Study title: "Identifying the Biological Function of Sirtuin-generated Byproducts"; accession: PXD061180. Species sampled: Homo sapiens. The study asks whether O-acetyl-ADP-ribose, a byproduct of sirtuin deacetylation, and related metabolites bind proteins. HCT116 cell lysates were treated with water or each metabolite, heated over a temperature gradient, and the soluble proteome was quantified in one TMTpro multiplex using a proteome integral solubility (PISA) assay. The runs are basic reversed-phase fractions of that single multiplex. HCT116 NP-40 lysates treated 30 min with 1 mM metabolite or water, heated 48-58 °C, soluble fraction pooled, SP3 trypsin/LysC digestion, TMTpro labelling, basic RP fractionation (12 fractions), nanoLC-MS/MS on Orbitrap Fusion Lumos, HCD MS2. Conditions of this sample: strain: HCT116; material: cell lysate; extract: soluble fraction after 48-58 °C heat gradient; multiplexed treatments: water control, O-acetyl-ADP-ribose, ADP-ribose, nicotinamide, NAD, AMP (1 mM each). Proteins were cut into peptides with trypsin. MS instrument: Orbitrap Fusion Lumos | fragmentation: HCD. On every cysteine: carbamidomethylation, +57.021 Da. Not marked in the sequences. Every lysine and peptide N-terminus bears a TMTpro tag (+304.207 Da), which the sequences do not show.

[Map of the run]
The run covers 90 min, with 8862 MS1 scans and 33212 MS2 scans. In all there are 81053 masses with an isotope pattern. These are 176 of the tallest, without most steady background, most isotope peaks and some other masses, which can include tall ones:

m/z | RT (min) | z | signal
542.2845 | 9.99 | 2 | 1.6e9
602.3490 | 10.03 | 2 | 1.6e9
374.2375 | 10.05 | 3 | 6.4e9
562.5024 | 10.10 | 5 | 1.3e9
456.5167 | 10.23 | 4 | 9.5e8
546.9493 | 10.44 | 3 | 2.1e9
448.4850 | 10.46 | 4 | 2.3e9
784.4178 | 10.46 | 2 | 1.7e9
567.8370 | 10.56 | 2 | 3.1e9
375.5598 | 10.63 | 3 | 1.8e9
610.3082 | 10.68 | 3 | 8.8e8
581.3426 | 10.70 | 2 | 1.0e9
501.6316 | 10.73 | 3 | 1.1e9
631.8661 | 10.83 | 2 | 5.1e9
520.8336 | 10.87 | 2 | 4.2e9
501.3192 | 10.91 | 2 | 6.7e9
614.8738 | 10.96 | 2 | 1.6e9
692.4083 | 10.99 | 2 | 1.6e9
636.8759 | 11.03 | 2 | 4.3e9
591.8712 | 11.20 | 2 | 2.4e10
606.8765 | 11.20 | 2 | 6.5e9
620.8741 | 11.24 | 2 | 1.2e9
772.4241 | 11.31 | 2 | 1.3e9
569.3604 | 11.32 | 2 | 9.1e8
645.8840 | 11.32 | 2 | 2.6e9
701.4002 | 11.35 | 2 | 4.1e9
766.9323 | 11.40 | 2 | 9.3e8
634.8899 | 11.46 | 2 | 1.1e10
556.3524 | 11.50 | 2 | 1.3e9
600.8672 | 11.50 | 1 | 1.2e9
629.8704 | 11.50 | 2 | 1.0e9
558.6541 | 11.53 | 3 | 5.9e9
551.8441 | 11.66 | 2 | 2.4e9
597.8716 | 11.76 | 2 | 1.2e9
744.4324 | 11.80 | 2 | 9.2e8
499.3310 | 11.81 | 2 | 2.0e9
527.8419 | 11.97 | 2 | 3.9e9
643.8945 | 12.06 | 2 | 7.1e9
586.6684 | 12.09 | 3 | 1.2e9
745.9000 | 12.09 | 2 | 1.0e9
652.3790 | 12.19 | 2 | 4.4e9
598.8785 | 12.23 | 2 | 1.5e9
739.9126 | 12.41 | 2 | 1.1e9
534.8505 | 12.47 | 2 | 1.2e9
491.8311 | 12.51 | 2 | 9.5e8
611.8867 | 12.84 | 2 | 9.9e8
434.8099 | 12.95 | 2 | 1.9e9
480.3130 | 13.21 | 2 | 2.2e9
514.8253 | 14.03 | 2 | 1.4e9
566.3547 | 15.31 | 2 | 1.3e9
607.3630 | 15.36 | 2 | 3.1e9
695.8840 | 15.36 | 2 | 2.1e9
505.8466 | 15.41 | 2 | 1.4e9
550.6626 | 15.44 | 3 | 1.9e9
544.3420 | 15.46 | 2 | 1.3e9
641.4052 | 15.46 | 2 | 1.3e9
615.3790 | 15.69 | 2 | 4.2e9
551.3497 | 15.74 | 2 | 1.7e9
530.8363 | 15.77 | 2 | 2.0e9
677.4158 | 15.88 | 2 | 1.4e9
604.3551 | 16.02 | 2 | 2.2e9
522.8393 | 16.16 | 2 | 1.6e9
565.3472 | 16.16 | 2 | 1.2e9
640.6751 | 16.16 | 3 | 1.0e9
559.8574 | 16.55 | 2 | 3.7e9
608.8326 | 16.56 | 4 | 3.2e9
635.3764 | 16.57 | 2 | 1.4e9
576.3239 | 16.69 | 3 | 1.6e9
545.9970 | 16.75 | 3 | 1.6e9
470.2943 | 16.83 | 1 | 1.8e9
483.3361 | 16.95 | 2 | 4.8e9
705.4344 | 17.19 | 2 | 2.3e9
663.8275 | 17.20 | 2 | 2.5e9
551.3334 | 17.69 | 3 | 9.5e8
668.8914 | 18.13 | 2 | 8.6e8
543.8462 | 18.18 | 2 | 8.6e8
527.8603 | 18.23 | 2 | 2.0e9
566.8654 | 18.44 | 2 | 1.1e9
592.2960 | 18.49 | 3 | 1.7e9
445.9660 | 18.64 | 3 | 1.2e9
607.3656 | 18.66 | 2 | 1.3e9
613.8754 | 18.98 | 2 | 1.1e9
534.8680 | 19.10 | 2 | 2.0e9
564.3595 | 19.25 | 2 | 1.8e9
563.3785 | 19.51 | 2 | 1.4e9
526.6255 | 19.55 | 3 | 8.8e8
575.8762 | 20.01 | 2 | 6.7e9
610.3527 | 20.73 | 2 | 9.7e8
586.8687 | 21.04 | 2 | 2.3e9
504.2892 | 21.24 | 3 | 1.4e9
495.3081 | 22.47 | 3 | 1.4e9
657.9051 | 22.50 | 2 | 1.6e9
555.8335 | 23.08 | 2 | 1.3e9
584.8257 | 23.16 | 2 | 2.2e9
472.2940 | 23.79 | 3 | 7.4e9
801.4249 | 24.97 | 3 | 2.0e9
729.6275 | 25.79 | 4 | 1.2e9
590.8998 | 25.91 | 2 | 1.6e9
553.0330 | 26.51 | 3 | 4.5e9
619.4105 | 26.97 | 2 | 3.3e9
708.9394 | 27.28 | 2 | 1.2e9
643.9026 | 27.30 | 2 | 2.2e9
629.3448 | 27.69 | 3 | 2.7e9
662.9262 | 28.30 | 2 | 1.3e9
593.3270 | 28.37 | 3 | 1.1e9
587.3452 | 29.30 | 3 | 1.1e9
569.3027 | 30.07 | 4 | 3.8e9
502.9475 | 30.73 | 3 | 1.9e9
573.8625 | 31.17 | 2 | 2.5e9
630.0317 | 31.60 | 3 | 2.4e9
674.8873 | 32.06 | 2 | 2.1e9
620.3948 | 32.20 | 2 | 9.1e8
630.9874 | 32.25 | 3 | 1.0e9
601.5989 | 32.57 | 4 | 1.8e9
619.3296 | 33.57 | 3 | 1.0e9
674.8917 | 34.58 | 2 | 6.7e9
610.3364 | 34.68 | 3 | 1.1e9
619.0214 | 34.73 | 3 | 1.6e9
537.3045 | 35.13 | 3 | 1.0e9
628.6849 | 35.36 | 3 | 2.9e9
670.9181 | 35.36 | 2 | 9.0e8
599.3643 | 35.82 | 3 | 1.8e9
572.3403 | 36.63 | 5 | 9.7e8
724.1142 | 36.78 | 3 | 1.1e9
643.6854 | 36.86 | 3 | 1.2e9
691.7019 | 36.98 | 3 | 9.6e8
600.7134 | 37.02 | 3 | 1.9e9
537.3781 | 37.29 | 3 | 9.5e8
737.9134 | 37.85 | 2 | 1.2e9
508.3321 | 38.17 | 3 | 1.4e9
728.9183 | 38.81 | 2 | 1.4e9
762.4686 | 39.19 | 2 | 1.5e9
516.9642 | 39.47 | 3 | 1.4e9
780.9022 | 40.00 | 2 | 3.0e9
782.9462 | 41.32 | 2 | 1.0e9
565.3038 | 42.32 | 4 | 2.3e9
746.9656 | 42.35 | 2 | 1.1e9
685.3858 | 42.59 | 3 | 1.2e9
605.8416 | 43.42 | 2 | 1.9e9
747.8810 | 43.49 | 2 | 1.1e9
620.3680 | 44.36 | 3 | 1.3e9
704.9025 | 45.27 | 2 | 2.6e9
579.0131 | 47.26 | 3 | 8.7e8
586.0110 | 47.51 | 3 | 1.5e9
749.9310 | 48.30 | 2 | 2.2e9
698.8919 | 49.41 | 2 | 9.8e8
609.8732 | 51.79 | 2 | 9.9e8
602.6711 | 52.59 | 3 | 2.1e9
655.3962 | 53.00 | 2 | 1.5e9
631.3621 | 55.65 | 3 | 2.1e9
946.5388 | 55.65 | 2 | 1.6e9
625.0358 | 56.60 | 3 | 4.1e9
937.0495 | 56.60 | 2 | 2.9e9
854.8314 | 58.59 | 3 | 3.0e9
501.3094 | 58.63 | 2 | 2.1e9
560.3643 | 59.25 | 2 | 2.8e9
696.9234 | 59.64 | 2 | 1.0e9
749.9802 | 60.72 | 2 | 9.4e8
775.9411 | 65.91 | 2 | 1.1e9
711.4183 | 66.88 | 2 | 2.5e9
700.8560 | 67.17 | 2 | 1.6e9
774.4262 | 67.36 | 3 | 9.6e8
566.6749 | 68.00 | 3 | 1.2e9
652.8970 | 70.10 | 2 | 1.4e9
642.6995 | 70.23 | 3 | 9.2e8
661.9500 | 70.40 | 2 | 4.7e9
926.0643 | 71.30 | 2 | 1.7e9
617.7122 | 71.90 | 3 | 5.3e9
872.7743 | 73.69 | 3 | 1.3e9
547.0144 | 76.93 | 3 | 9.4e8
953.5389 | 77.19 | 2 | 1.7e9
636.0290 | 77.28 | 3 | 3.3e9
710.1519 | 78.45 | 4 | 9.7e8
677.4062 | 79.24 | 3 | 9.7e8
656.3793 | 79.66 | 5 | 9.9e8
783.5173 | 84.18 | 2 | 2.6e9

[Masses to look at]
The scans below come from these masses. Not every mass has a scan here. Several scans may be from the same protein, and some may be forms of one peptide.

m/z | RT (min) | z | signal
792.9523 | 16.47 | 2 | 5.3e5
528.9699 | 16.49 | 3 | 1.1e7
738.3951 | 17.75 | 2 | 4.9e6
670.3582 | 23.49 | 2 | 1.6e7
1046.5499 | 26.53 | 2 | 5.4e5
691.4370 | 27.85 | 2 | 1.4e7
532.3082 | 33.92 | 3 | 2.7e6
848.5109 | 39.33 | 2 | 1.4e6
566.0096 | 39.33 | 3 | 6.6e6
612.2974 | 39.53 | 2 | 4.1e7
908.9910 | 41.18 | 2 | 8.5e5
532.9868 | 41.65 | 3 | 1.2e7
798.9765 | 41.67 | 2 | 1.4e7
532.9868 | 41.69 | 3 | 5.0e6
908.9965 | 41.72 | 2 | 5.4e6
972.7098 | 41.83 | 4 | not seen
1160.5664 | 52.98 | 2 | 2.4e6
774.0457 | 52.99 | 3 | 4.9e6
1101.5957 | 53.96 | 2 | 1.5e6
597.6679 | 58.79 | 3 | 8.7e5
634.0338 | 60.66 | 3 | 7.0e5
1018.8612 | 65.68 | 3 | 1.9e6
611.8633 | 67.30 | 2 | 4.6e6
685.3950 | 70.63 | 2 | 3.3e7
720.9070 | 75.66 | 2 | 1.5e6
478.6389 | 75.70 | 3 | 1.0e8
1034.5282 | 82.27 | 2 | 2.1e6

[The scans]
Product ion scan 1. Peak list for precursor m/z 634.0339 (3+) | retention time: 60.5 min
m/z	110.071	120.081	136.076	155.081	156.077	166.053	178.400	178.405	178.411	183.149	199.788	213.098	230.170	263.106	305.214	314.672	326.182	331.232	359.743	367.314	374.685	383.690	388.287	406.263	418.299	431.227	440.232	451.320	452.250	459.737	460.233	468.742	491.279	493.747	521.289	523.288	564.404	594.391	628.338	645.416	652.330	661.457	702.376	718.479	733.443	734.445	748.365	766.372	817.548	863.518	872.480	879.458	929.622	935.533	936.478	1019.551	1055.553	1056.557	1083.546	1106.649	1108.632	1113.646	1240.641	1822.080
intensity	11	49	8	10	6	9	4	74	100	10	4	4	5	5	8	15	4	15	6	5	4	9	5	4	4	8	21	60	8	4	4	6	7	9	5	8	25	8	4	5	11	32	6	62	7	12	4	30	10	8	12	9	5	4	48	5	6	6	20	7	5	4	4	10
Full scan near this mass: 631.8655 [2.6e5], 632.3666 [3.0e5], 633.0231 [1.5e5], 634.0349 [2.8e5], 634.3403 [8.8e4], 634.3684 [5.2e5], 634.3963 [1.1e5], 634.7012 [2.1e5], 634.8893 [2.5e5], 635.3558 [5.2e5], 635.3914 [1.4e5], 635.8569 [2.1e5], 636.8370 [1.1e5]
Hits:
  M[Oxidation]AENLGFVGPLK, 99%
From: Succinate--CoA ligase [GDP-forming] subunit beta, mitochondrial (SUCLG2, Q96I99)
Assignments: immonium F (120.08), internal-GP (155.08), tag ion (305.21), y3²⁺ (331.23), y4²⁺ (359.74), y1 (451.32), b1 (452.25), b2 (523.29), y2 (564.40), b3 (652.33), y3 (661.46), b4-CH4SO (702.38), y4 (718.48), b4-H2O (748.37), b4 (766.37), y5 (817.55), b6-CH4SO (872.48), b5 (879.46), b6 (936.48), b7-CH4SO (1019.55), a7 (1055.55), a7 M+1 (1056.56), b7 (1083.55)

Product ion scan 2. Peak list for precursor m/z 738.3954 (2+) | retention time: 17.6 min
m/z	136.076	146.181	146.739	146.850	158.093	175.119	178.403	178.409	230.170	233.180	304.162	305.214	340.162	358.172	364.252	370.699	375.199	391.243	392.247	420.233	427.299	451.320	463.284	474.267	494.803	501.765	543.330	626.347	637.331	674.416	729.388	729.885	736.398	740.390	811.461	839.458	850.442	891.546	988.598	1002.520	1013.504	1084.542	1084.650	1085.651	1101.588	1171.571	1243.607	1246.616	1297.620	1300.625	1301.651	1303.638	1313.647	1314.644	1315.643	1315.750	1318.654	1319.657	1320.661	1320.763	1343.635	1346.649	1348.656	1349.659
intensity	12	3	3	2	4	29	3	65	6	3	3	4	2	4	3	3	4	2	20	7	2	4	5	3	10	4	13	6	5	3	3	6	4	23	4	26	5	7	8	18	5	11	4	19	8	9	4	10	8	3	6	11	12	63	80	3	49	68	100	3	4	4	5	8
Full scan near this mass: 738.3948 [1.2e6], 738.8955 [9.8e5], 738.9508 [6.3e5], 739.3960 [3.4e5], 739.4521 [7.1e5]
Hits:
  SAYNVYVAER, 99%
From: Transcription factor A, mitochondrial (TFAM, Q00059)
Assignments: immonium Y (136.08), y1-NH3 (158.09), y1 (175.12), y2 (304.16), tag ion (305.21), y3-NH3 (358.17), a1 (364.25), y3 (375.20), b1 (392.25), b2 (463.28), y4 (474.27), b3 (626.35), y5 (637.33), precursor-H2O²⁺ (729.39), precursor-NH3²⁺ (729.89), y6 (736.40), b4 (740.39), a5 (811.46), b5 (839.46), y7 (850.44), b6 (1002.52), y8 (1013.50), y9 (1084.54), b7 (1101.59)

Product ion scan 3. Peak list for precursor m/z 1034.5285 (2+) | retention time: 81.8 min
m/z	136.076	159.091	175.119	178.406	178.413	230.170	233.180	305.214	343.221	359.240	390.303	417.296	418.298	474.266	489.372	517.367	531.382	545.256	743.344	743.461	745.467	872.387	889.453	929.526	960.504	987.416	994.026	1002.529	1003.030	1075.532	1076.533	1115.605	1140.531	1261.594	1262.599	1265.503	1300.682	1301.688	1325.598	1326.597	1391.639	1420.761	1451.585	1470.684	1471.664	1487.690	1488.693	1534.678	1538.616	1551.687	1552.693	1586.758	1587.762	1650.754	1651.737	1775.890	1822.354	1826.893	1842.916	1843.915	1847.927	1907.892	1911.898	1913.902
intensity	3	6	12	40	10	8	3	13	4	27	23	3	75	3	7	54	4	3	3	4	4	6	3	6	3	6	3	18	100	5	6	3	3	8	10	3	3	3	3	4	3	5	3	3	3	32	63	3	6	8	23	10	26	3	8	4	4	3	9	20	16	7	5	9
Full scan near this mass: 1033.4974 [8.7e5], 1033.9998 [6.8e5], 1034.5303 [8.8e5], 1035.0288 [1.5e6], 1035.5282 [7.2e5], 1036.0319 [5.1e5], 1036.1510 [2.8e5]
Hits:
  IVPEGEWGQFM[Oxidation]DALR, 99%
From: RNA cytosine C(5)-methyltransferase NSUN2 (NSUN2, Q08J23)
Assignments: immonium W (159.09), y1 (175.12), tag ion (305.21), y3 (359.24), a1 (390.30), b1 (418.30), y4 (474.27), a2 (489.37), b2 (517.37), b4 (743.46), y8-CH4SO (889.45), b6 (929.53), precursor-CH4SO²⁺ (1002.53), y9-CH4SO (1075.53), y9-CH4SO M+1 (1076.53), b7 (1115.61), y11-CH4SO (1261.59), y11-CH4SO M+1 (1262.60), b9 (1300.68), b9 M+1 (1301.69), y11 (1325.60), y11 M+1 (1326.60), y13-CH4SO (1487.69), y13 (1551.69), y14-CH4SO (1586.76), y14 (1650.75)

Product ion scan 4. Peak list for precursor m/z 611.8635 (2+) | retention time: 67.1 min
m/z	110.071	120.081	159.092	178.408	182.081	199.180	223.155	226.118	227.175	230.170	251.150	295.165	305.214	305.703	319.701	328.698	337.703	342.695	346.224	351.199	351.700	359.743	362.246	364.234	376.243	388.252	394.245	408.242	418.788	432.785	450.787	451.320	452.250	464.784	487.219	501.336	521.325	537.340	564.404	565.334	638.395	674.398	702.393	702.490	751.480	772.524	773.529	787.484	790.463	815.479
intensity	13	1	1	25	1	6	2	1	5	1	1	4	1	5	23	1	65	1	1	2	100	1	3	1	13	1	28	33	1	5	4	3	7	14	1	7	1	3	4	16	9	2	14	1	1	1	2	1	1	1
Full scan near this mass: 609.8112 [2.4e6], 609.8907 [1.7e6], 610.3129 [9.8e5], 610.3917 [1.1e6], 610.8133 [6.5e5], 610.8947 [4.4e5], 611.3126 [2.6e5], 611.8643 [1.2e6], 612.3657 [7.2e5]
Hits:
  M[Oxidation]IHILLY, 99%
From: 26S proteasome non-ATPase regulatory subunit 10 (PSMD10, O75832)
Assignments: immonium H (110.07), y1 (182.08), y2 (295.17), tag ion (305.21), internal-IHI (364.23), b1 (452.25), b5²⁺ (464.78), b2-CH4SO (501.34), a2 (537.34), b2 (565.33), b3-CH4SO (638.40), a3 (674.40), b3 (702.39), b4-CH4SO (751.48), a4 (787.48), b4 (815.48)

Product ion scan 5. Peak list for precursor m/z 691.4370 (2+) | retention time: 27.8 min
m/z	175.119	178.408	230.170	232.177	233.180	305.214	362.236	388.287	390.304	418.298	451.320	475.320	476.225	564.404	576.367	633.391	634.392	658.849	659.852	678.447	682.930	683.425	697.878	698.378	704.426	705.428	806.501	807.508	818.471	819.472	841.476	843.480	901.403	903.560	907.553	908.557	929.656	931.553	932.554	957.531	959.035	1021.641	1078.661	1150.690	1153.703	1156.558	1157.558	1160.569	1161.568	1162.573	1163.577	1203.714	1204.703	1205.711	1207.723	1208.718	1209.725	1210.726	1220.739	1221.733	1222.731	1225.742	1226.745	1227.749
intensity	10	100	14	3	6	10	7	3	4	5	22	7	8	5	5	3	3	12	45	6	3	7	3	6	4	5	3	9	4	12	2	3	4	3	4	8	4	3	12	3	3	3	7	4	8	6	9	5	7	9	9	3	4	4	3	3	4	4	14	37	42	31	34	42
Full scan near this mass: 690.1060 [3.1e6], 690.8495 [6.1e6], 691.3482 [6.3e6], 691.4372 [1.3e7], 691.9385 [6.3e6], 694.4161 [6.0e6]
Hits:
  GLTGANIK, 45%
  GLTGANLK, 45%
The sequence fits with Ile and with Leu.
From: Eukaryotic peptide chain release factor GTP-binding subunit ERF3B (GSPT2, Q8IYD1) (or a close relative)
Assignments (best match): tag ion (305.21), b1 (362.24), y1 (451.32), b2 (475.32), y2 (564.40), b3 (576.37), b4 (633.39), y3 (678.45), b5 (704.43), y5 (806.50), b6 (818.47), a7 (903.56), y6 (907.55), b7 (931.55)

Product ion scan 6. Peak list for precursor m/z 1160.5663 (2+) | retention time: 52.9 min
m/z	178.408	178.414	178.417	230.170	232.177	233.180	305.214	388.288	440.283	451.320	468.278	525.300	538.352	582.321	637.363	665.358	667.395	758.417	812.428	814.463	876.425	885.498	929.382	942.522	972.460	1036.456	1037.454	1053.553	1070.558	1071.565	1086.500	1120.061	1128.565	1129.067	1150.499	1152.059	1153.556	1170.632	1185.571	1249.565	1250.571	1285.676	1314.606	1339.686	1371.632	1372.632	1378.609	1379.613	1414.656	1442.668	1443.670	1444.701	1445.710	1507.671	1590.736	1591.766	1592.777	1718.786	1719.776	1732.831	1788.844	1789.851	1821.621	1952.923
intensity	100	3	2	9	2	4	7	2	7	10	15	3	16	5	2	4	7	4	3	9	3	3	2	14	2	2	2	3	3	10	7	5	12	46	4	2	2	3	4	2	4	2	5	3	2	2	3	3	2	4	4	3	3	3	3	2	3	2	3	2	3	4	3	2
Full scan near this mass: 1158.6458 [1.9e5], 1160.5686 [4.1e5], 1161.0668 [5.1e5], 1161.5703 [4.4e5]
Hits:
  YGGM[Oxidation]FCNVEGAFESK, 99%
From: Isoform LCRMP-4 of Dihydropyrimidinase-related protein 3 (DPYSL3, Q14195-2)
Assignments: tag ion (305.21), a1 (440.28), y1 (451.32), b1 (468.28), b2 (525.30), y2 (538.35), b3 (582.32), b4-CH4SO (665.36), y3 (667.40), b5-CH4SO (812.43), y4 (814.46), b5 (876.43), y5 (885.50), y6 (942.52), b6-CH4SO (972.46), b6 (1036.46), y7-H2O (1053.55), y7 (1071.57), b7-CH4SO (1086.50), precursor-CH4SO²⁺ (1128.57), b7 (1150.50), precursor-NH3²⁺ (1152.06), y8 (1170.63), b8-CH4SO (1185.57), b8 (1249.57), b9-CH4SO (1314.61), b10-CH4SO (1371.63), b10-CH4SO M+1 (1372.63), b9 (1378.61), b9 M+1 (1379.61), b11-CH4SO (1442.67), b11-CH4SO M+1 (1443.67), y10 (1444.70), y10 M+1 (1445.71), y11 (1591.77), y11 M+1 (1592.78), b13-CH4SO (1718.79), b13-CH4SO M+1 (1719.78), y14-CH4SO (1788.84), y14-CH4SO M+1 (1789.85)

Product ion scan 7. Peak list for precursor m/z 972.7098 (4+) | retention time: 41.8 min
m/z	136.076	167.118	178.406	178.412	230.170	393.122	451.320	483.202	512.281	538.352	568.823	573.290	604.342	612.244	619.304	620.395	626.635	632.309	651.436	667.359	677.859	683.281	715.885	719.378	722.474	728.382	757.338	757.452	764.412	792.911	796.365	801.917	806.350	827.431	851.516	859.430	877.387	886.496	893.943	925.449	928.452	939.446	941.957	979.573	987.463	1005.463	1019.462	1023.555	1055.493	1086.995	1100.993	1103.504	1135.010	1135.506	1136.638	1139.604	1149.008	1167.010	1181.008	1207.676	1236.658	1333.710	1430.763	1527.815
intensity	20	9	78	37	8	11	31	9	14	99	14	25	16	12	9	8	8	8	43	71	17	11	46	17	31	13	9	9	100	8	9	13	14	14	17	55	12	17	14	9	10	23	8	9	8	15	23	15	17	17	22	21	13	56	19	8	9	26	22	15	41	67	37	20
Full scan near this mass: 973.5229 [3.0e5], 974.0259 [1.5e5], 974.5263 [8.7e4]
Hits:
  TLTHEHLAM[Oxidation]TFDCCYCPPPPCQEAISK, 99%
From: N-acetyltaurine hydrolase (PTER, Q96BW5)
Assignments: immonium Y (136.08), y1 (451.32), internal-PPCQ (483.20), b6²⁺ (512.28), y2 (538.35), b7²⁺ (568.82), b12³⁺ (573.29), b8²⁺ (604.34), internal-PPCQE (612.24), b3 (620.40), b13³⁺ (626.64), y3 (651.44), y9²⁺ (667.36), b9²⁺ (677.86), internal-PPCQEA (683.28), y10²⁺ (715.89), b10-H2O²⁺ (719.38), y4 (722.47), b10²⁺ (728.38), b4 (757.45), y11²⁺ (764.41), b11-H2O²⁺ (792.91), b11²⁺ (801.92), y5 (851.52), b12²⁺ (859.43), b5 (886.50), b13²⁺ (939.45), y6 (979.57), b14²⁺ (1019.46), b6 (1023.56), b15²⁺ (1100.99), b7 (1136.64), y7 (1139.60), b16²⁺ (1181.01), b8 (1207.68), y8 (1236.66), y9 (1333.71), y10 (1430.76), y11 (1527.82)

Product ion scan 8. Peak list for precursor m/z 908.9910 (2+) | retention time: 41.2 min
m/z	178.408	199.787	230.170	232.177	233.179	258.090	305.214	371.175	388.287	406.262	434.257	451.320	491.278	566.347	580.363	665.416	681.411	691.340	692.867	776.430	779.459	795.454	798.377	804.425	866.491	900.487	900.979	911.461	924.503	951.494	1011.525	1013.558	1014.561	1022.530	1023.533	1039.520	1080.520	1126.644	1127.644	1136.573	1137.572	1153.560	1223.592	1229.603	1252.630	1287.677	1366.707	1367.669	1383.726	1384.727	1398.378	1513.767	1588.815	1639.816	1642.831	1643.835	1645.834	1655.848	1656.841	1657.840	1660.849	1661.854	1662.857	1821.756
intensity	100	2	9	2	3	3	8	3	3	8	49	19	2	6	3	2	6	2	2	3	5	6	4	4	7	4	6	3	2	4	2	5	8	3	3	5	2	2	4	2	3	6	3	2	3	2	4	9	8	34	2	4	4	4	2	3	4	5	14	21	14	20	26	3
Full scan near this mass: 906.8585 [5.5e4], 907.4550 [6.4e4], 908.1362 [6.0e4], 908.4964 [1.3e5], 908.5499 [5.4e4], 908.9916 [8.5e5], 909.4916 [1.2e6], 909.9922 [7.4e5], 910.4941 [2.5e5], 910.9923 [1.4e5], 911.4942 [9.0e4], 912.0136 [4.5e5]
Hits:
  EPCLFANTEK, 99%
From: Kinesin-like protein KIF15 (KIF15, Q9NS87)
Assignments: tag ion (305.21), internal-PCL (371.18), a1 (406.26), b1 (434.26), y1 (451.32), y2 (580.36), y3 (681.41), b3 (691.34), a4 (776.43), y4 (795.45), b4 (804.43), y5 (866.49), b5 (951.49), y6 (1013.56), b6 (1022.53), y7 (1126.64), b7 (1136.57), b7 M+1 (1137.57), y9-NH3 (1366.71), y9 (1383.73)

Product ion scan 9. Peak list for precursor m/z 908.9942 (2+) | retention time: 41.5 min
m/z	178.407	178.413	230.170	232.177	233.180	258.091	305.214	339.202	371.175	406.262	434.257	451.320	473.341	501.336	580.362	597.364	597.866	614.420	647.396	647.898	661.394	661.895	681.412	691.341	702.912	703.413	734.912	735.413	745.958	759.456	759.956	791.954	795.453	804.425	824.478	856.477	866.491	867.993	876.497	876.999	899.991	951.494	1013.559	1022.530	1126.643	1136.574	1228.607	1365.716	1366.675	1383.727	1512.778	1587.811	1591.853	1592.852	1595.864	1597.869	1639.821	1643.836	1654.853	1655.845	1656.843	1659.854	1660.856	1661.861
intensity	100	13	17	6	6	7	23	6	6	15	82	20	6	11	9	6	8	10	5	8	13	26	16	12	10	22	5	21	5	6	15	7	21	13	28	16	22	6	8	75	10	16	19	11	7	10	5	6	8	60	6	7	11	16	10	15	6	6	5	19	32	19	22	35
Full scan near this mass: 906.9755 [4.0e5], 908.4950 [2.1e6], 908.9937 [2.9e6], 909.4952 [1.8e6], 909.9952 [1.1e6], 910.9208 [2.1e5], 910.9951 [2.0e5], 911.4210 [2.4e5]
Same precursor as scan 8 and at about the same time. Shared peaks include that scan's y1, y2, y3, y4, y5, y6, y7 and y9.
Hits:
  EPCLFANTEK, 99%
From: Kinesin-like protein KIF15 (KIF15, Q9NS87)
Assignments: tag ion (305.21), internal-PCL (371.18), a1 (406.26), b1 (434.26), y1 (451.32), y2 (580.36), y3 (681.41), b3 (691.34), y4 (795.45), b4 (804.43), y5 (866.49), precursor-H2O²⁺ (899.99), b5 (951.49), y6 (1013.56), b6 (1022.53), y7 (1126.64), b7 (1136.57), y9-H2O (1365.72), b9 (1366.68), y9 (1383.73)

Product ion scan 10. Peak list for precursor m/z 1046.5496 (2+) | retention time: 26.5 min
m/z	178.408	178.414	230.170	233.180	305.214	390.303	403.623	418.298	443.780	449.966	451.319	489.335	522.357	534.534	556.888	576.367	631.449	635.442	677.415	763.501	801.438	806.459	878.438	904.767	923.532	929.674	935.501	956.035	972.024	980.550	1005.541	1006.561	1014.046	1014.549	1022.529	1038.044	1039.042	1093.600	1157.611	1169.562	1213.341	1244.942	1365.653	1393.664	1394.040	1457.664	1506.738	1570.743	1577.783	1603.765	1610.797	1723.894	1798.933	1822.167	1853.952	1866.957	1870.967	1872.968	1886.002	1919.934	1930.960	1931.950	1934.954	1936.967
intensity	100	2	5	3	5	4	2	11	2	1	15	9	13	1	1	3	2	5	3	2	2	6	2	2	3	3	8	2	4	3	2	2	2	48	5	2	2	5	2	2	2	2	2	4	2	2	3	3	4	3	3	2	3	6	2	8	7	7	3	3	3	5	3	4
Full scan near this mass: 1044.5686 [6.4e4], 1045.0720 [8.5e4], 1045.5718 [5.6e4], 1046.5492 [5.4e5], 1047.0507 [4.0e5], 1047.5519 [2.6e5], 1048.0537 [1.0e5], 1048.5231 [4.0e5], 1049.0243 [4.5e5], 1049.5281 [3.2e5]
Hits:
  LASTEESM[Oxidation]CQLAK, 99%
From: Huntingtin-interacting protein 1 (HIP1, O00291)
Assignments: tag ion (305.21), a1 (390.30), b1 (418.30), y1 (451.32), b2 (489.34), y2 (522.36), b3 (576.37), y3 (635.44), b4 (677.42), y4 (763.50), b5 (806.46), y5 (923.53), b6 (935.50), y6-CH4SO (1006.56), precursor-CH4SO²⁺ (1014.55), b7 (1022.53), precursor-NH3²⁺ (1038.04), y7-CH4SO (1093.60), b8 (1169.56), b10-CH4SO (1393.66), b10 (1457.66), b11-CH4SO (1506.74), b11 (1570.74), b12-CH4SO (1577.78), y11 (1603.77), y12-CH4SO (1610.80)

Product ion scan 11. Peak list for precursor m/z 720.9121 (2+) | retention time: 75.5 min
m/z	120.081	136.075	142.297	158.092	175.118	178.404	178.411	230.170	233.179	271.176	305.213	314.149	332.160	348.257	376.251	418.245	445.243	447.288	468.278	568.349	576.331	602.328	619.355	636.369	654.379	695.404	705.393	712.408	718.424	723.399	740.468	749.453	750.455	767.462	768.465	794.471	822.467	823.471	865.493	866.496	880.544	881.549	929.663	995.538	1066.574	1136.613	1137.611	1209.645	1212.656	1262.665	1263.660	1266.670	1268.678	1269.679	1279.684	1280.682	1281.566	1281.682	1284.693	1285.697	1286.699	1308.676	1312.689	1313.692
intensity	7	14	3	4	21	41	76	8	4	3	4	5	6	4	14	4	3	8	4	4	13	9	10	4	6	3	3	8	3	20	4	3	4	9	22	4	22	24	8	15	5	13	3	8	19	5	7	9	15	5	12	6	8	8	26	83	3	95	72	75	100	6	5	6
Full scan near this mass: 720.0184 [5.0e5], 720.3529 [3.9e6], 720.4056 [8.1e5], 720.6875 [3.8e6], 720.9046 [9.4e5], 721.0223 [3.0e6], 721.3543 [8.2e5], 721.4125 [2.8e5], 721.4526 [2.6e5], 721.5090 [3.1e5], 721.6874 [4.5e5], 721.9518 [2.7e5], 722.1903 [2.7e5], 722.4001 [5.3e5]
Hits:
  AAEFVPSFLR, 99%
From: Eukaryotic peptide chain release factor GTP-binding subunit ERF3B (GSPT2, Q8IYD1) (or a close relative)
Assignments: immonium F (120.08), y1-NH3 (158.09), y1 (175.12), y2-NH3 (271.18), tag ion (305.21), a1 (348.26), b1 (376.25), y3-NH3 (418.25), b2 (447.29), b3 (576.33), y5-NH3 (602.33), y5 (619.36), a4 (695.40), b4-H2O (705.39), y6 (718.42), b4 (723.40), a5 (794.47), b5 (822.47), y7 (865.49)

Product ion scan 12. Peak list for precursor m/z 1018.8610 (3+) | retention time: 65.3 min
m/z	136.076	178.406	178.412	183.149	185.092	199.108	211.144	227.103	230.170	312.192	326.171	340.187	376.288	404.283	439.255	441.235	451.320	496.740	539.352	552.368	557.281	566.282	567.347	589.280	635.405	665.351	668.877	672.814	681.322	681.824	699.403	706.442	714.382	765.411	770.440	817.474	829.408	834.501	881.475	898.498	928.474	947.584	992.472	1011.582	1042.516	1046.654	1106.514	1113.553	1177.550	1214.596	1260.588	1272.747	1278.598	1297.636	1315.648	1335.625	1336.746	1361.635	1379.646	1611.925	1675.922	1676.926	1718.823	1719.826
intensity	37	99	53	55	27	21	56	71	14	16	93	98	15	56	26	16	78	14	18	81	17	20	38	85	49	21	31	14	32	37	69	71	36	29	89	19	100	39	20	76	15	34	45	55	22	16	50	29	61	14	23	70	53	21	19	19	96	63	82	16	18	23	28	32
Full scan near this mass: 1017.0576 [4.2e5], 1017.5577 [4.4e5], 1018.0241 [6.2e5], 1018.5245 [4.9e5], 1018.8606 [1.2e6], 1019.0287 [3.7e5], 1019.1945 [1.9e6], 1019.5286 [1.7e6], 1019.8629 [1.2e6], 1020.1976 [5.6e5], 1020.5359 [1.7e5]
Hits:
  VYM[Oxidation]DYNATTPLEPEVIQAM[Oxidation]TK, 99%
From: Selenocysteine lyase (SCLY, Q96I15)
Assignments: immonium Y (136.08), internal-PL-CO (183.15), internal-TP (199.11), internal-PL (211.14), internal-EP (227.10), internal-TPL (312.19), internal-PEV (326.17), internal-PLE (340.19), a1 (376.29), b1 (404.28), internal-PEVI (439.26), y5-NH3²⁺ (441.24), y1 (451.32), a2 (539.35), y2 (552.37), internal-PLEPE (566.28), b2 (567.35), y3-CH4SO (635.41), internal-PLEPEV (665.35), y9²⁺ (668.88), y3 (699.40), y4-CH4SO (706.44), b3 (714.38), b4-CH4SO (765.41), y4 (770.44), b4 (829.41), y5-CH4SO (834.50), y5-NH3 (881.48), y5 (898.50), b5-CH4SO (928.47), y6-CH4SO (947.58), b5 (992.47), y6 (1011.58), b6-CH4SO (1042.52), y7-CH4SO (1046.65), b6 (1106.51), b7-CH4SO (1113.55), b7 (1177.55), b8-CH4SO (1214.60), b8-H2O (1260.59), y9-CH4SO (1272.75), b8 (1278.60), b9-CH4SO (1315.65), y9 (1336.75), b9-H2O (1361.64), b9 (1379.65), y12-CH4SO (1611.93), y12 (1675.92), y12 M+1 (1676.93), b12 (1718.82), b12 M+1 (1719.83)

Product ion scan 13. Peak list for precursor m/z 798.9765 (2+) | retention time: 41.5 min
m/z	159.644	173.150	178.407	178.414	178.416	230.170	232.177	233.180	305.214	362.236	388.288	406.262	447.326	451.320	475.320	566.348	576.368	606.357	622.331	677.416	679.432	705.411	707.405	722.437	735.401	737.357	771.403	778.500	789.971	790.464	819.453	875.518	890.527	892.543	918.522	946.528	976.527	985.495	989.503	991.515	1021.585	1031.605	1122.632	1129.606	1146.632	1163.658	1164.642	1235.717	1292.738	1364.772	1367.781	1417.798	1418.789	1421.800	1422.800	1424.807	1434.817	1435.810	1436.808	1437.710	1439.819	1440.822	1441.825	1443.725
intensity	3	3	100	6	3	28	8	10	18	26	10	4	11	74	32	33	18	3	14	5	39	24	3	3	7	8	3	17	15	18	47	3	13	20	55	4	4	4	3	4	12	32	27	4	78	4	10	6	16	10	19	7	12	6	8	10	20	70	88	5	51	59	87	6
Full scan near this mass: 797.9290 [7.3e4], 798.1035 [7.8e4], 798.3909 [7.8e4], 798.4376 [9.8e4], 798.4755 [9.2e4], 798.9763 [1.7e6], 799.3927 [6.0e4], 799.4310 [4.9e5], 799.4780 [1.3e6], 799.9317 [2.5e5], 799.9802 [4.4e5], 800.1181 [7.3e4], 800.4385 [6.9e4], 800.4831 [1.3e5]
Hits:
  GITENVLDK, 99%
From: N-acetyltaurine hydrolase (PTER, Q96BW5)
Assignments: tag ion (305.21), b1 (362.24), a2 (447.33), y1 (451.32), b2 (475.32), y2 (566.35), b3 (576.37), a4 (677.42), y3 (679.43), b4 (705.41), y4 (778.50), precursor-H2O²⁺ (789.97), precursor-NH3²⁺ (790.46), b5 (819.45), y5-NH3 (875.52), a6 (890.53), y5 (892.54), b6 (918.52), y6 (1021.59), b7 (1031.61), y7 (1122.63), b8-NH3 (1129.61), b8 (1146.63), y8 (1235.72)

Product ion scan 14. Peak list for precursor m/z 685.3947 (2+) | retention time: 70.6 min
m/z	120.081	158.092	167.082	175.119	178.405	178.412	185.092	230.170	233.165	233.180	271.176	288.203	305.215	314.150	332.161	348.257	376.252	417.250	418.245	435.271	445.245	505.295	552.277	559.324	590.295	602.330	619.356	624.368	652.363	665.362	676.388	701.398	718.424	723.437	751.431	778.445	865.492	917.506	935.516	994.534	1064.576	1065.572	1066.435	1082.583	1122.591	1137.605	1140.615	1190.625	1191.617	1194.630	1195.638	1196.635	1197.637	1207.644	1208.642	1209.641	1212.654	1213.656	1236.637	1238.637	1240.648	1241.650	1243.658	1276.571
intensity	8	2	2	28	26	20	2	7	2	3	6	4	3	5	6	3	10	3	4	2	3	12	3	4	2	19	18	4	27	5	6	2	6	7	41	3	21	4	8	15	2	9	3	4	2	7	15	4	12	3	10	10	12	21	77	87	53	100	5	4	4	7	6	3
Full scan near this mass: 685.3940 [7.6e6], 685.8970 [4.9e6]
Compared with scan 11, the neutral mass is about 71.03 Da lighter. The peaks in common include scan 11's b1, y1, y5, y6 and y7. Shifted by that mass: scan 11's b3 to 505.30 (b2 here), b4 to 652.36 (b3 here), b5 to 751.43 (b4 here).
Hits:
  AEFVPSFLR, 99%
From: Eukaryotic peptide chain release factor GTP-binding subunit ERF3B (GSPT2, Q8IYD1) (or a close relative)
Assignments: immonium F (120.08), y1-NH3 (158.09), y1 (175.12), y2-NH3 (271.18), y2 (288.20), tag ion (305.22), internal-PSF-H2O (314.15), internal-PSF (332.16), a1 (348.26), b1 (376.25), y3-NH3 (418.25), y3 (435.27), internal-PSFL (445.25), b2 (505.30), y5-NH3 (602.33), y5 (619.36), a3 (624.37), b3 (652.36), precursor-H2O²⁺ (676.39), y6-NH3 (701.40), y6 (718.42), a4 (723.44), b4 (751.43), y7 (865.49), b6-H2O (917.51), b6 (935.52), y8 (994.53), b7-H2O (1064.58), b7 (1082.58)

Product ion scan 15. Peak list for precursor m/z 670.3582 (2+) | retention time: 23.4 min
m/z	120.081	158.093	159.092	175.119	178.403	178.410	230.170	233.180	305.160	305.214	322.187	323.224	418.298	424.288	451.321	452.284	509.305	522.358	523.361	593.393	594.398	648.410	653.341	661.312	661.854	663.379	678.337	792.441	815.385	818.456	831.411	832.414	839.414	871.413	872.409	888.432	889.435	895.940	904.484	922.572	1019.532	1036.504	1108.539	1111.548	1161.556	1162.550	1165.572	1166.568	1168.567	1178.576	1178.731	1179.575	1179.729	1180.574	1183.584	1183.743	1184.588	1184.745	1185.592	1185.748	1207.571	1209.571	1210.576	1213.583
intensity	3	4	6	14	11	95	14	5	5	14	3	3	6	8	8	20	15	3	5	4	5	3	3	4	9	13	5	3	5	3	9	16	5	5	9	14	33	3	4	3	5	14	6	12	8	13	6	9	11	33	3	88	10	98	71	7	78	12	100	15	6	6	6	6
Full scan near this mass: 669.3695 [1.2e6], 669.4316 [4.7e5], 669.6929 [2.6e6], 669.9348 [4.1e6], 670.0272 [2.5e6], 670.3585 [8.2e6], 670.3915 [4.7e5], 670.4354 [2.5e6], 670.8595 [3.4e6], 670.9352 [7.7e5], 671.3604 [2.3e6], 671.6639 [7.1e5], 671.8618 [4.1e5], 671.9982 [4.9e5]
Hits:
  FGPGPGSNFR, 90%
From: Heterogeneous nuclear ribonucleoproteins A2/B1 (HNRNPA2B1, P22626)
Assignments: immonium F (120.08), y1-NH3 (158.09), y1 (175.12), y2-NH3 (305.16), tag ion (305.21), y2 (322.19), a1 (424.29), b1 (452.28), b2 (509.31), b4 (663.38), y8 (831.41), y9-NH3 (871.41), y9 (888.43), b7 (904.48)

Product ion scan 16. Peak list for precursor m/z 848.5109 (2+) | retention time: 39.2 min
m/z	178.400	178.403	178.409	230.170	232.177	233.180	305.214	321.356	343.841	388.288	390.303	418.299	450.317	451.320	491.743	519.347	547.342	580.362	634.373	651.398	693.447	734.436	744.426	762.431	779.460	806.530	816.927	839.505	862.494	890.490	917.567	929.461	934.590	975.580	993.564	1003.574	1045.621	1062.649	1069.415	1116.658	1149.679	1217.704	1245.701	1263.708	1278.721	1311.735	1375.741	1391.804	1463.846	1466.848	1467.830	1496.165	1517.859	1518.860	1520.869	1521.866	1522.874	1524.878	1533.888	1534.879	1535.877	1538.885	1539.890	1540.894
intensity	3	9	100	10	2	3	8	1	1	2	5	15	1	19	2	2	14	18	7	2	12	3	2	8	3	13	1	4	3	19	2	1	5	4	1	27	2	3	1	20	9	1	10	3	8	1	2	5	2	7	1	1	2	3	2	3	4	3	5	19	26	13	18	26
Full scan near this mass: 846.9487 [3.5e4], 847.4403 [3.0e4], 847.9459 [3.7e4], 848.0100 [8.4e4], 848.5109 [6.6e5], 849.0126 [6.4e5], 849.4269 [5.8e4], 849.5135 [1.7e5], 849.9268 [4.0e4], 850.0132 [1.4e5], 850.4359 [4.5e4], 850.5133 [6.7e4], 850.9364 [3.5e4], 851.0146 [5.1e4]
Hits:
  LESQQLIEK, 99%
From: Kinesin-like protein KIF15 (KIF15, Q9NS87)
Assignments: tag ion (305.21), a1 (390.30), b1 (418.30), y1 (451.32), a2 (519.35), b2 (547.34), y2 (580.36), b3 (634.37), y3 (693.45), a4 (734.44), b4-H2O (744.43), b4 (762.43), y4 (806.53), precursor-H2O²⁺ (839.51), a5 (862.49), b5 (890.49), y5-NH3 (917.57), y5 (934.59), a6 (975.58), b6 (1003.57), y6-NH3 (1045.62), y6 (1062.65), b7 (1116.66), y7 (1149.68), a8 (1217.70), b8 (1245.70), y8 (1278.72)

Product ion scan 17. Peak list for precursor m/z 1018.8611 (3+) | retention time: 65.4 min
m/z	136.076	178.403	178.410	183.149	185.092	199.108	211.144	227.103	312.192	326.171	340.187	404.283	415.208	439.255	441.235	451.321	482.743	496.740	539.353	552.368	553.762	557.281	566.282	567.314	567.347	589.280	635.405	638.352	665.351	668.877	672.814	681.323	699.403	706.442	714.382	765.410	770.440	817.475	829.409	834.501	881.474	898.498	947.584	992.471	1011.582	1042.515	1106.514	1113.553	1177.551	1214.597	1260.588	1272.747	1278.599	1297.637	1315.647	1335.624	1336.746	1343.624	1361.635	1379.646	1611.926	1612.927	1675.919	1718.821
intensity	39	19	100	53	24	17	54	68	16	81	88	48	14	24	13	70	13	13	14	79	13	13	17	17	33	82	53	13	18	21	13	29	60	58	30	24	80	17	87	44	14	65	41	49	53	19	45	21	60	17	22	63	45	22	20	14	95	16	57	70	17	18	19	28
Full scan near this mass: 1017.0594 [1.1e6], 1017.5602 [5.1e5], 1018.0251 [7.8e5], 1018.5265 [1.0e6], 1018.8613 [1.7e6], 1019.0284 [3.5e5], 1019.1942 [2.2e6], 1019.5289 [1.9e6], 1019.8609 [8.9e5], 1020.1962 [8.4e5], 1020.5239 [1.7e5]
The same precursor as scan 12 and at about the same time. Shared peaks include that scan's y2, y3, y4, y5, y6, y9, y9²⁺ and y12.
Hits:
  VYM[Oxidation]DYNATTPLEPEVIQAM[Oxidation]TK, 99%
From: Selenocysteine lyase (SCLY, Q96I15)
Assignments: immonium Y (136.08), internal-PL-CO (183.15), internal-TP (199.11), internal-PL (211.14), internal-EP (227.10), internal-TPL (312.19), internal-PEV (326.17), internal-PLE (340.19), b1 (404.28), internal-PEVI (439.26), y5-NH3²⁺ (441.24), y1 (451.32), a2 (539.35), y2 (552.37), internal-PLEPE (566.28), internal-PEVIQ (567.31), b2 (567.35), y3-CH4SO (635.41), internal-PEVIQA (638.35), internal-PLEPEV (665.35), y9²⁺ (668.88), y3 (699.40), y4-CH4SO (706.44), b3 (714.38), b4-CH4SO (765.41), y4 (770.44), b4 (829.41), y5-CH4SO (834.50), y5-NH3 (881.47), y5 (898.50), y6-CH4SO (947.58), b5 (992.47), y6 (1011.58), b6-CH4SO (1042.52), b6 (1106.51), b7-CH4SO (1113.55), b7 (1177.55), b8-CH4SO (1214.60), b8-H2O (1260.59), y9-CH4SO (1272.75), b8 (1278.60), b9-CH4SO (1315.65), y9 (1336.75), b9-H2O (1361.64), b9 (1379.65), y12-CH4SO (1611.93), y12-CH4SO M+1 (1612.93), y12 (1675.92), b12 (1718.82)

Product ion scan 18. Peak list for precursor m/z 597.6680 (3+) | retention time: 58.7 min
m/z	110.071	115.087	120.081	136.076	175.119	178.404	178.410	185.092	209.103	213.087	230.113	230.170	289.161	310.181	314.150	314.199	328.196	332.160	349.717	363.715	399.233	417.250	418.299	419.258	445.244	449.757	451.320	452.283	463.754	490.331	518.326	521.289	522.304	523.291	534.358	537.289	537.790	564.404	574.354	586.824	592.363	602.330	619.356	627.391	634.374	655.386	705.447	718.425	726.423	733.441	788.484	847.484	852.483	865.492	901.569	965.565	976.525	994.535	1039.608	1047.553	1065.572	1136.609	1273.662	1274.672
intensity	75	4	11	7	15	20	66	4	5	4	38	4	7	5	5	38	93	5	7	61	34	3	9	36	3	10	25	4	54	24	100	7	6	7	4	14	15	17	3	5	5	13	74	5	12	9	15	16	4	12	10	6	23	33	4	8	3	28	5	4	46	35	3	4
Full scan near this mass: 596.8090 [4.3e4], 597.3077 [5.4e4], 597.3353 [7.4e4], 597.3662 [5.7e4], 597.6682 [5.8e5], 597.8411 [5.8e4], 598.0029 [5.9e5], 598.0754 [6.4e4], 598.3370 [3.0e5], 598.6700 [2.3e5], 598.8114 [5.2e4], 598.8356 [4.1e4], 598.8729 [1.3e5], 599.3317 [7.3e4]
Relative to scan 11, this peptide measures about 350.17 Da heavier. The peaks in common include that scan's y1, y5, y6 and y7. Shifted by that mass: that scan's b1 to 726.42 (b4 here).
Hits:
  NVHAAEFVPSFLR, 99%
From: Eukaryotic peptide chain release factor GTP-binding subunit ERF3B (GSPT2, Q8IYD1) (or a close relative)
Assignments: immonium H (110.07), immonium F (120.08), y1 (175.12), internal-PS (185.09), internal-HA (209.10), y5²⁺ (310.18), internal-PSF-H2O (314.15), b3²⁺ (328.20), internal-PSF (332.16), b4²⁺ (363.72), b5²⁺ (399.23), b1 (419.26), internal-PSFL (445.24), b6²⁺ (463.75), a2 (490.33), b2 (518.33), y4 (522.30), b7²⁺ (537.29), b7²⁺ M+1 (537.79), b8²⁺ (586.82), y5-NH3 (602.33), y5 (619.36), a3 (627.39), b3 (655.39), y6 (718.43), b4 (726.42), y7-H2O (847.48), y7 (865.49), y8-H2O (976.53), y8 (994.54), y9-H2O (1047.55), y9 (1065.57), y10 (1136.61), y11 (1273.66), y11 M+1 (1274.67)

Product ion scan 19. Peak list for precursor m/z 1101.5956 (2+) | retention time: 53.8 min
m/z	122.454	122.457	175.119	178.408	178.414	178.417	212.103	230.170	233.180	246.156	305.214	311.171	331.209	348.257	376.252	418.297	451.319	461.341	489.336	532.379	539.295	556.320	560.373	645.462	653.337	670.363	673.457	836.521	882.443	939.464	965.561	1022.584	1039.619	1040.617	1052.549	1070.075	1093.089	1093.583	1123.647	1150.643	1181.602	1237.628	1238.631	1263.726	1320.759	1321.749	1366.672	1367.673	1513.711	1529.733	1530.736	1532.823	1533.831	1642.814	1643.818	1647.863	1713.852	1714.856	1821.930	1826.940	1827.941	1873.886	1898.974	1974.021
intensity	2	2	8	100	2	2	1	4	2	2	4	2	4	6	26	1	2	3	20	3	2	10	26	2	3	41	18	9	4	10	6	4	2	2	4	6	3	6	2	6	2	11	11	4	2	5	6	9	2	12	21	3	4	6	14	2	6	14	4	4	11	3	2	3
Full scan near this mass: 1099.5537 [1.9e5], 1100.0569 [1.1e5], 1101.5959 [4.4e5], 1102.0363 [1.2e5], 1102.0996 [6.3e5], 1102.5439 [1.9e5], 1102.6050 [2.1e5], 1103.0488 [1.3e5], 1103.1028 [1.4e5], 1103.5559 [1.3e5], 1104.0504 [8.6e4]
Hits:
  ALAIYEGQLGPDNPNVAR, 99%
From: Kinesin light chain 4 (KLC4, Q9NSK0)
Assignments: y1 (175.12), internal-NP (212.10), y2 (246.16), tag ion (305.21), internal-PNV (311.17), a1 (348.26), b1 (376.25), a2 (461.34), b2 (489.34), a3 (532.38), y5-NH3 (539.30), y5 (556.32), b3 (560.37), a4 (645.46), y6-NH3 (653.34), y6 (670.36), b4 (673.46), b5 (836.52), y8 (882.44), y9 (939.46), b6 (965.56), b7 (1022.58), y10 (1052.55), precursor-NH3²⁺ (1093.09), precursor-NH3²⁺ M+1 (1093.58), b8 (1150.64), y12 (1237.63), y12 M+1 (1238.63), b9 (1263.73), b10 (1320.76), y13 (1366.67), y13 M+1 (1367.67), y14 (1529.73), y14 M+1 (1530.74), b12 (1532.82), b12 M+1 (1533.83), y15 (1642.81), y16 (1713.85), y17 (1826.94)

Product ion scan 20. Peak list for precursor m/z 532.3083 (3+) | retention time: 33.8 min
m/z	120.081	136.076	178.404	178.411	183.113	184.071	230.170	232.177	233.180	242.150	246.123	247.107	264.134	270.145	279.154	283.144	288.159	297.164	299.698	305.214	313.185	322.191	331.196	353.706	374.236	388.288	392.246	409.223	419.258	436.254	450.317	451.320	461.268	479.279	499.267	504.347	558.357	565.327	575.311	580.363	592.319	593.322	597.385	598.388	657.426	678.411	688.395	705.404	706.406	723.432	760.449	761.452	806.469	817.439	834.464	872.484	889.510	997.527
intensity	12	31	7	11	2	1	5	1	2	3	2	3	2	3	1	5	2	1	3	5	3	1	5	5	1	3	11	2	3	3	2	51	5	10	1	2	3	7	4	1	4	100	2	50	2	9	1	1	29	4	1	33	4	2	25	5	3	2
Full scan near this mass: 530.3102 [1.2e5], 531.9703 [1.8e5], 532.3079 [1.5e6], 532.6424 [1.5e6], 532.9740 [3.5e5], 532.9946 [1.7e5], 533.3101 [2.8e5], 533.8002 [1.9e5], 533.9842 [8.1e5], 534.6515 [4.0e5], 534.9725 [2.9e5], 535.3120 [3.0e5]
Hits:
  SSNLQYFK, 99%
From: Huntingtin-interacting protein 1 (HIP1, O00291)
Assignments: immonium F (120.08), immonium Y (136.08), internal-LQ (242.15), y2²⁺ (299.70), tag ion (305.21), b1 (392.25), y1 (451.32), b2-H2O (461.27), b2 (479.28), a3 (565.33), b3-H2O (575.31), b3 (593.32), y2 (598.39), a4 (678.41), b4-H2O (688.40), b4 (706.41), y3 (761.45), a5 (806.47), b5-NH3 (817.44), b5 (834.46), y4-NH3 (872.48), y4 (889.51), b6 (997.53)

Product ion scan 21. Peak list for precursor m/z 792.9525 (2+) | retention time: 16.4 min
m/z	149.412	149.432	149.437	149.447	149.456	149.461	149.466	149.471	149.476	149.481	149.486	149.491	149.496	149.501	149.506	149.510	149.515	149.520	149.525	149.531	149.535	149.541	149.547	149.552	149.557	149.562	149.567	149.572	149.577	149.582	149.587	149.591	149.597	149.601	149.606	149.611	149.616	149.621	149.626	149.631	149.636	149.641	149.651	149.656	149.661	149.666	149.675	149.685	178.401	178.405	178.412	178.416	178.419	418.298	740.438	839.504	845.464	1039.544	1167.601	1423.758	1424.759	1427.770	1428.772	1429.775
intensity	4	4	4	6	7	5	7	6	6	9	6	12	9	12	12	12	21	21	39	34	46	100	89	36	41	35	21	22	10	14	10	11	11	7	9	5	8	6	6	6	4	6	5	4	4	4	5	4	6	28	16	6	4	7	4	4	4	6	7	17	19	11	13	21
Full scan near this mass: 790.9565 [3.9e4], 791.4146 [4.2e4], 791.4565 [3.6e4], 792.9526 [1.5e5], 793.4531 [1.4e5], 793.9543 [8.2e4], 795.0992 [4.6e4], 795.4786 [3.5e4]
Hits:
  LQGHVVLAQCR, 90%
From: Selenocysteine lyase (SCLY, Q96I15)
Assignments: b1 (418.30), b4 (740.44), b5 (839.50), y7 (845.46), y9 (1039.54), y10 (1167.60)

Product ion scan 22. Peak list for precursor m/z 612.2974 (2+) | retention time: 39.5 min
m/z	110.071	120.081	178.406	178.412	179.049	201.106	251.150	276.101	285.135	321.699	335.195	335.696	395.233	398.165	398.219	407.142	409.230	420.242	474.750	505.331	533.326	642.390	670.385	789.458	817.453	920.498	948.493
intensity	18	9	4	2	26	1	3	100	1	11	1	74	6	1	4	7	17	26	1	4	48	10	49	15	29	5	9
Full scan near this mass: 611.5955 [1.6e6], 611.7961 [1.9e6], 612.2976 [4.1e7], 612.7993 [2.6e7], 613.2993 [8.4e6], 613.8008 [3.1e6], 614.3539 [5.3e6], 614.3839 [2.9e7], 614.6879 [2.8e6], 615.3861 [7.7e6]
Hits:
  DIHFMPC, 99%
From: Eukaryotic peptide chain release factor GTP-binding subunit ERF3B (GSPT2, Q8IYD1) (or a close relative)
Assignments: immonium H (110.07), immonium F (120.08), y1 (179.05), internal-IH (251.15), y2 (276.10), internal-HF (285.14), internal-IHF (398.22), y3 (407.14), b4²⁺ (409.23), b1 (420.24), b5²⁺ (474.75), a2 (505.33), b2 (533.33), a3 (642.39), b3 (670.39), a4 (789.46), b4 (817.45), a5 (920.50), b5 (948.49)

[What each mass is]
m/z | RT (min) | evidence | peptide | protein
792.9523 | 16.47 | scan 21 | LQGHVVLAQCR | SCLY
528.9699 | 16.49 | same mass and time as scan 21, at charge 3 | LQGHVVLAQCR | SCLY
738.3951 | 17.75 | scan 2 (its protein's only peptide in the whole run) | SAYNVYVAER | TFAM (rests on one peptide)
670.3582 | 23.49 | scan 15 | FGPGPGSNFR | HNRNPA2B1
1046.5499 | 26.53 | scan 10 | LASTEESM[Oxidation]CQLAK | HIP1
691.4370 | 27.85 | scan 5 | GLTGANIK (I or L uncertain) | GSPT2 (or a close relative)
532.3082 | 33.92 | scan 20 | SSNLQYFK | HIP1
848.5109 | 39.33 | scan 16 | LESQQLIEK | KIF15
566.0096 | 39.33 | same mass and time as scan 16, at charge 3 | LESQQLIEK | KIF15
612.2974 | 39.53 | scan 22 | DIHFMPC | GSPT2 (or a close relative)
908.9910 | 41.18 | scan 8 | EPCLFANTEK | KIF15
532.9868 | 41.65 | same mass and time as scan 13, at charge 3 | GITENVLDK | PTER
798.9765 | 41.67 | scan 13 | GITENVLDK | PTER
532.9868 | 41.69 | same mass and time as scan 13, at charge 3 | GITENVLDK | PTER
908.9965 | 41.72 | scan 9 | EPCLFANTEK | KIF15
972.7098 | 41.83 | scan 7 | TLTHEHLAM[Oxidation]TFDCCYCPPPPCQEAISK | PTER
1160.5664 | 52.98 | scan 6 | YGGM[Oxidation]FCNVEGAFESK | DPYSL3
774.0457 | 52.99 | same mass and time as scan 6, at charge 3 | YGGM[Oxidation]FCNVEGAFESK | DPYSL3
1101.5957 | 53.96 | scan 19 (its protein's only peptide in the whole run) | ALAIYEGQLGPDNPNVAR | KLC4 (rests on one peptide)
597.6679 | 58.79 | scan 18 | NVHAAEFVPSFLR | GSPT2 (or a close relative)
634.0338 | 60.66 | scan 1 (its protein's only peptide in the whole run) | M[Oxidation]AENLGFVGPLK | SUCLG2 (rests on one peptide)
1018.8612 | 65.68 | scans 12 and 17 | VYM[Oxidation]DYNATTPLEPEVIQAM[Oxidation]TK | SCLY
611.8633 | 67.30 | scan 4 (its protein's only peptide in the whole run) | M[Oxidation]IHILLY | PSMD10 (rests on one peptide)
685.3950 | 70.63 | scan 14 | AEFVPSFLR | GSPT2 (or a close relative)
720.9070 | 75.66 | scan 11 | AAEFVPSFLR | GSPT2 (or a close relative)
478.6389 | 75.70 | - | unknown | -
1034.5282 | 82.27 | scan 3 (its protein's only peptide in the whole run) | IVPEGEWGQFM[Oxidation]DALR | NSUN2 (rests on one peptide)

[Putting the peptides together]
- Scans 5, 11, 14, 18 and 22: 5 peptides of Eukaryotic peptide chain release factor GTP-binding subunit ERF3B (GSPT2, Q8IYD1). These scans cover residues 62-74, 384-390 and 392-399 of its 628 residues. Each could also come from a close relative.
- Scans 7 and 13: 2 peptides of N-acetyltaurine hydrolase (PTER, Q96BW5). These scans cover residues 23-49 and 328-336 of its 349 residues.
- Scans 8, 9 and 16: 2 peptides of Kinesin-like protein KIF15 (KIF15, Q9NS87). These scans cover residues 574-583 and 1206-1214 of its 1388 residues.
- Scans 10 and 20: 2 peptides of Huntingtin-interacting protein 1 (HIP1, O00291). These scans cover residues 276-283 and 605-617 of its 1037 residues.
- Scans 12, 17 and 21: 2 peptides of Selenocysteine lyase (SCLY, Q96I15). These scans cover residues 32-52 and 368-378 of its 445 residues.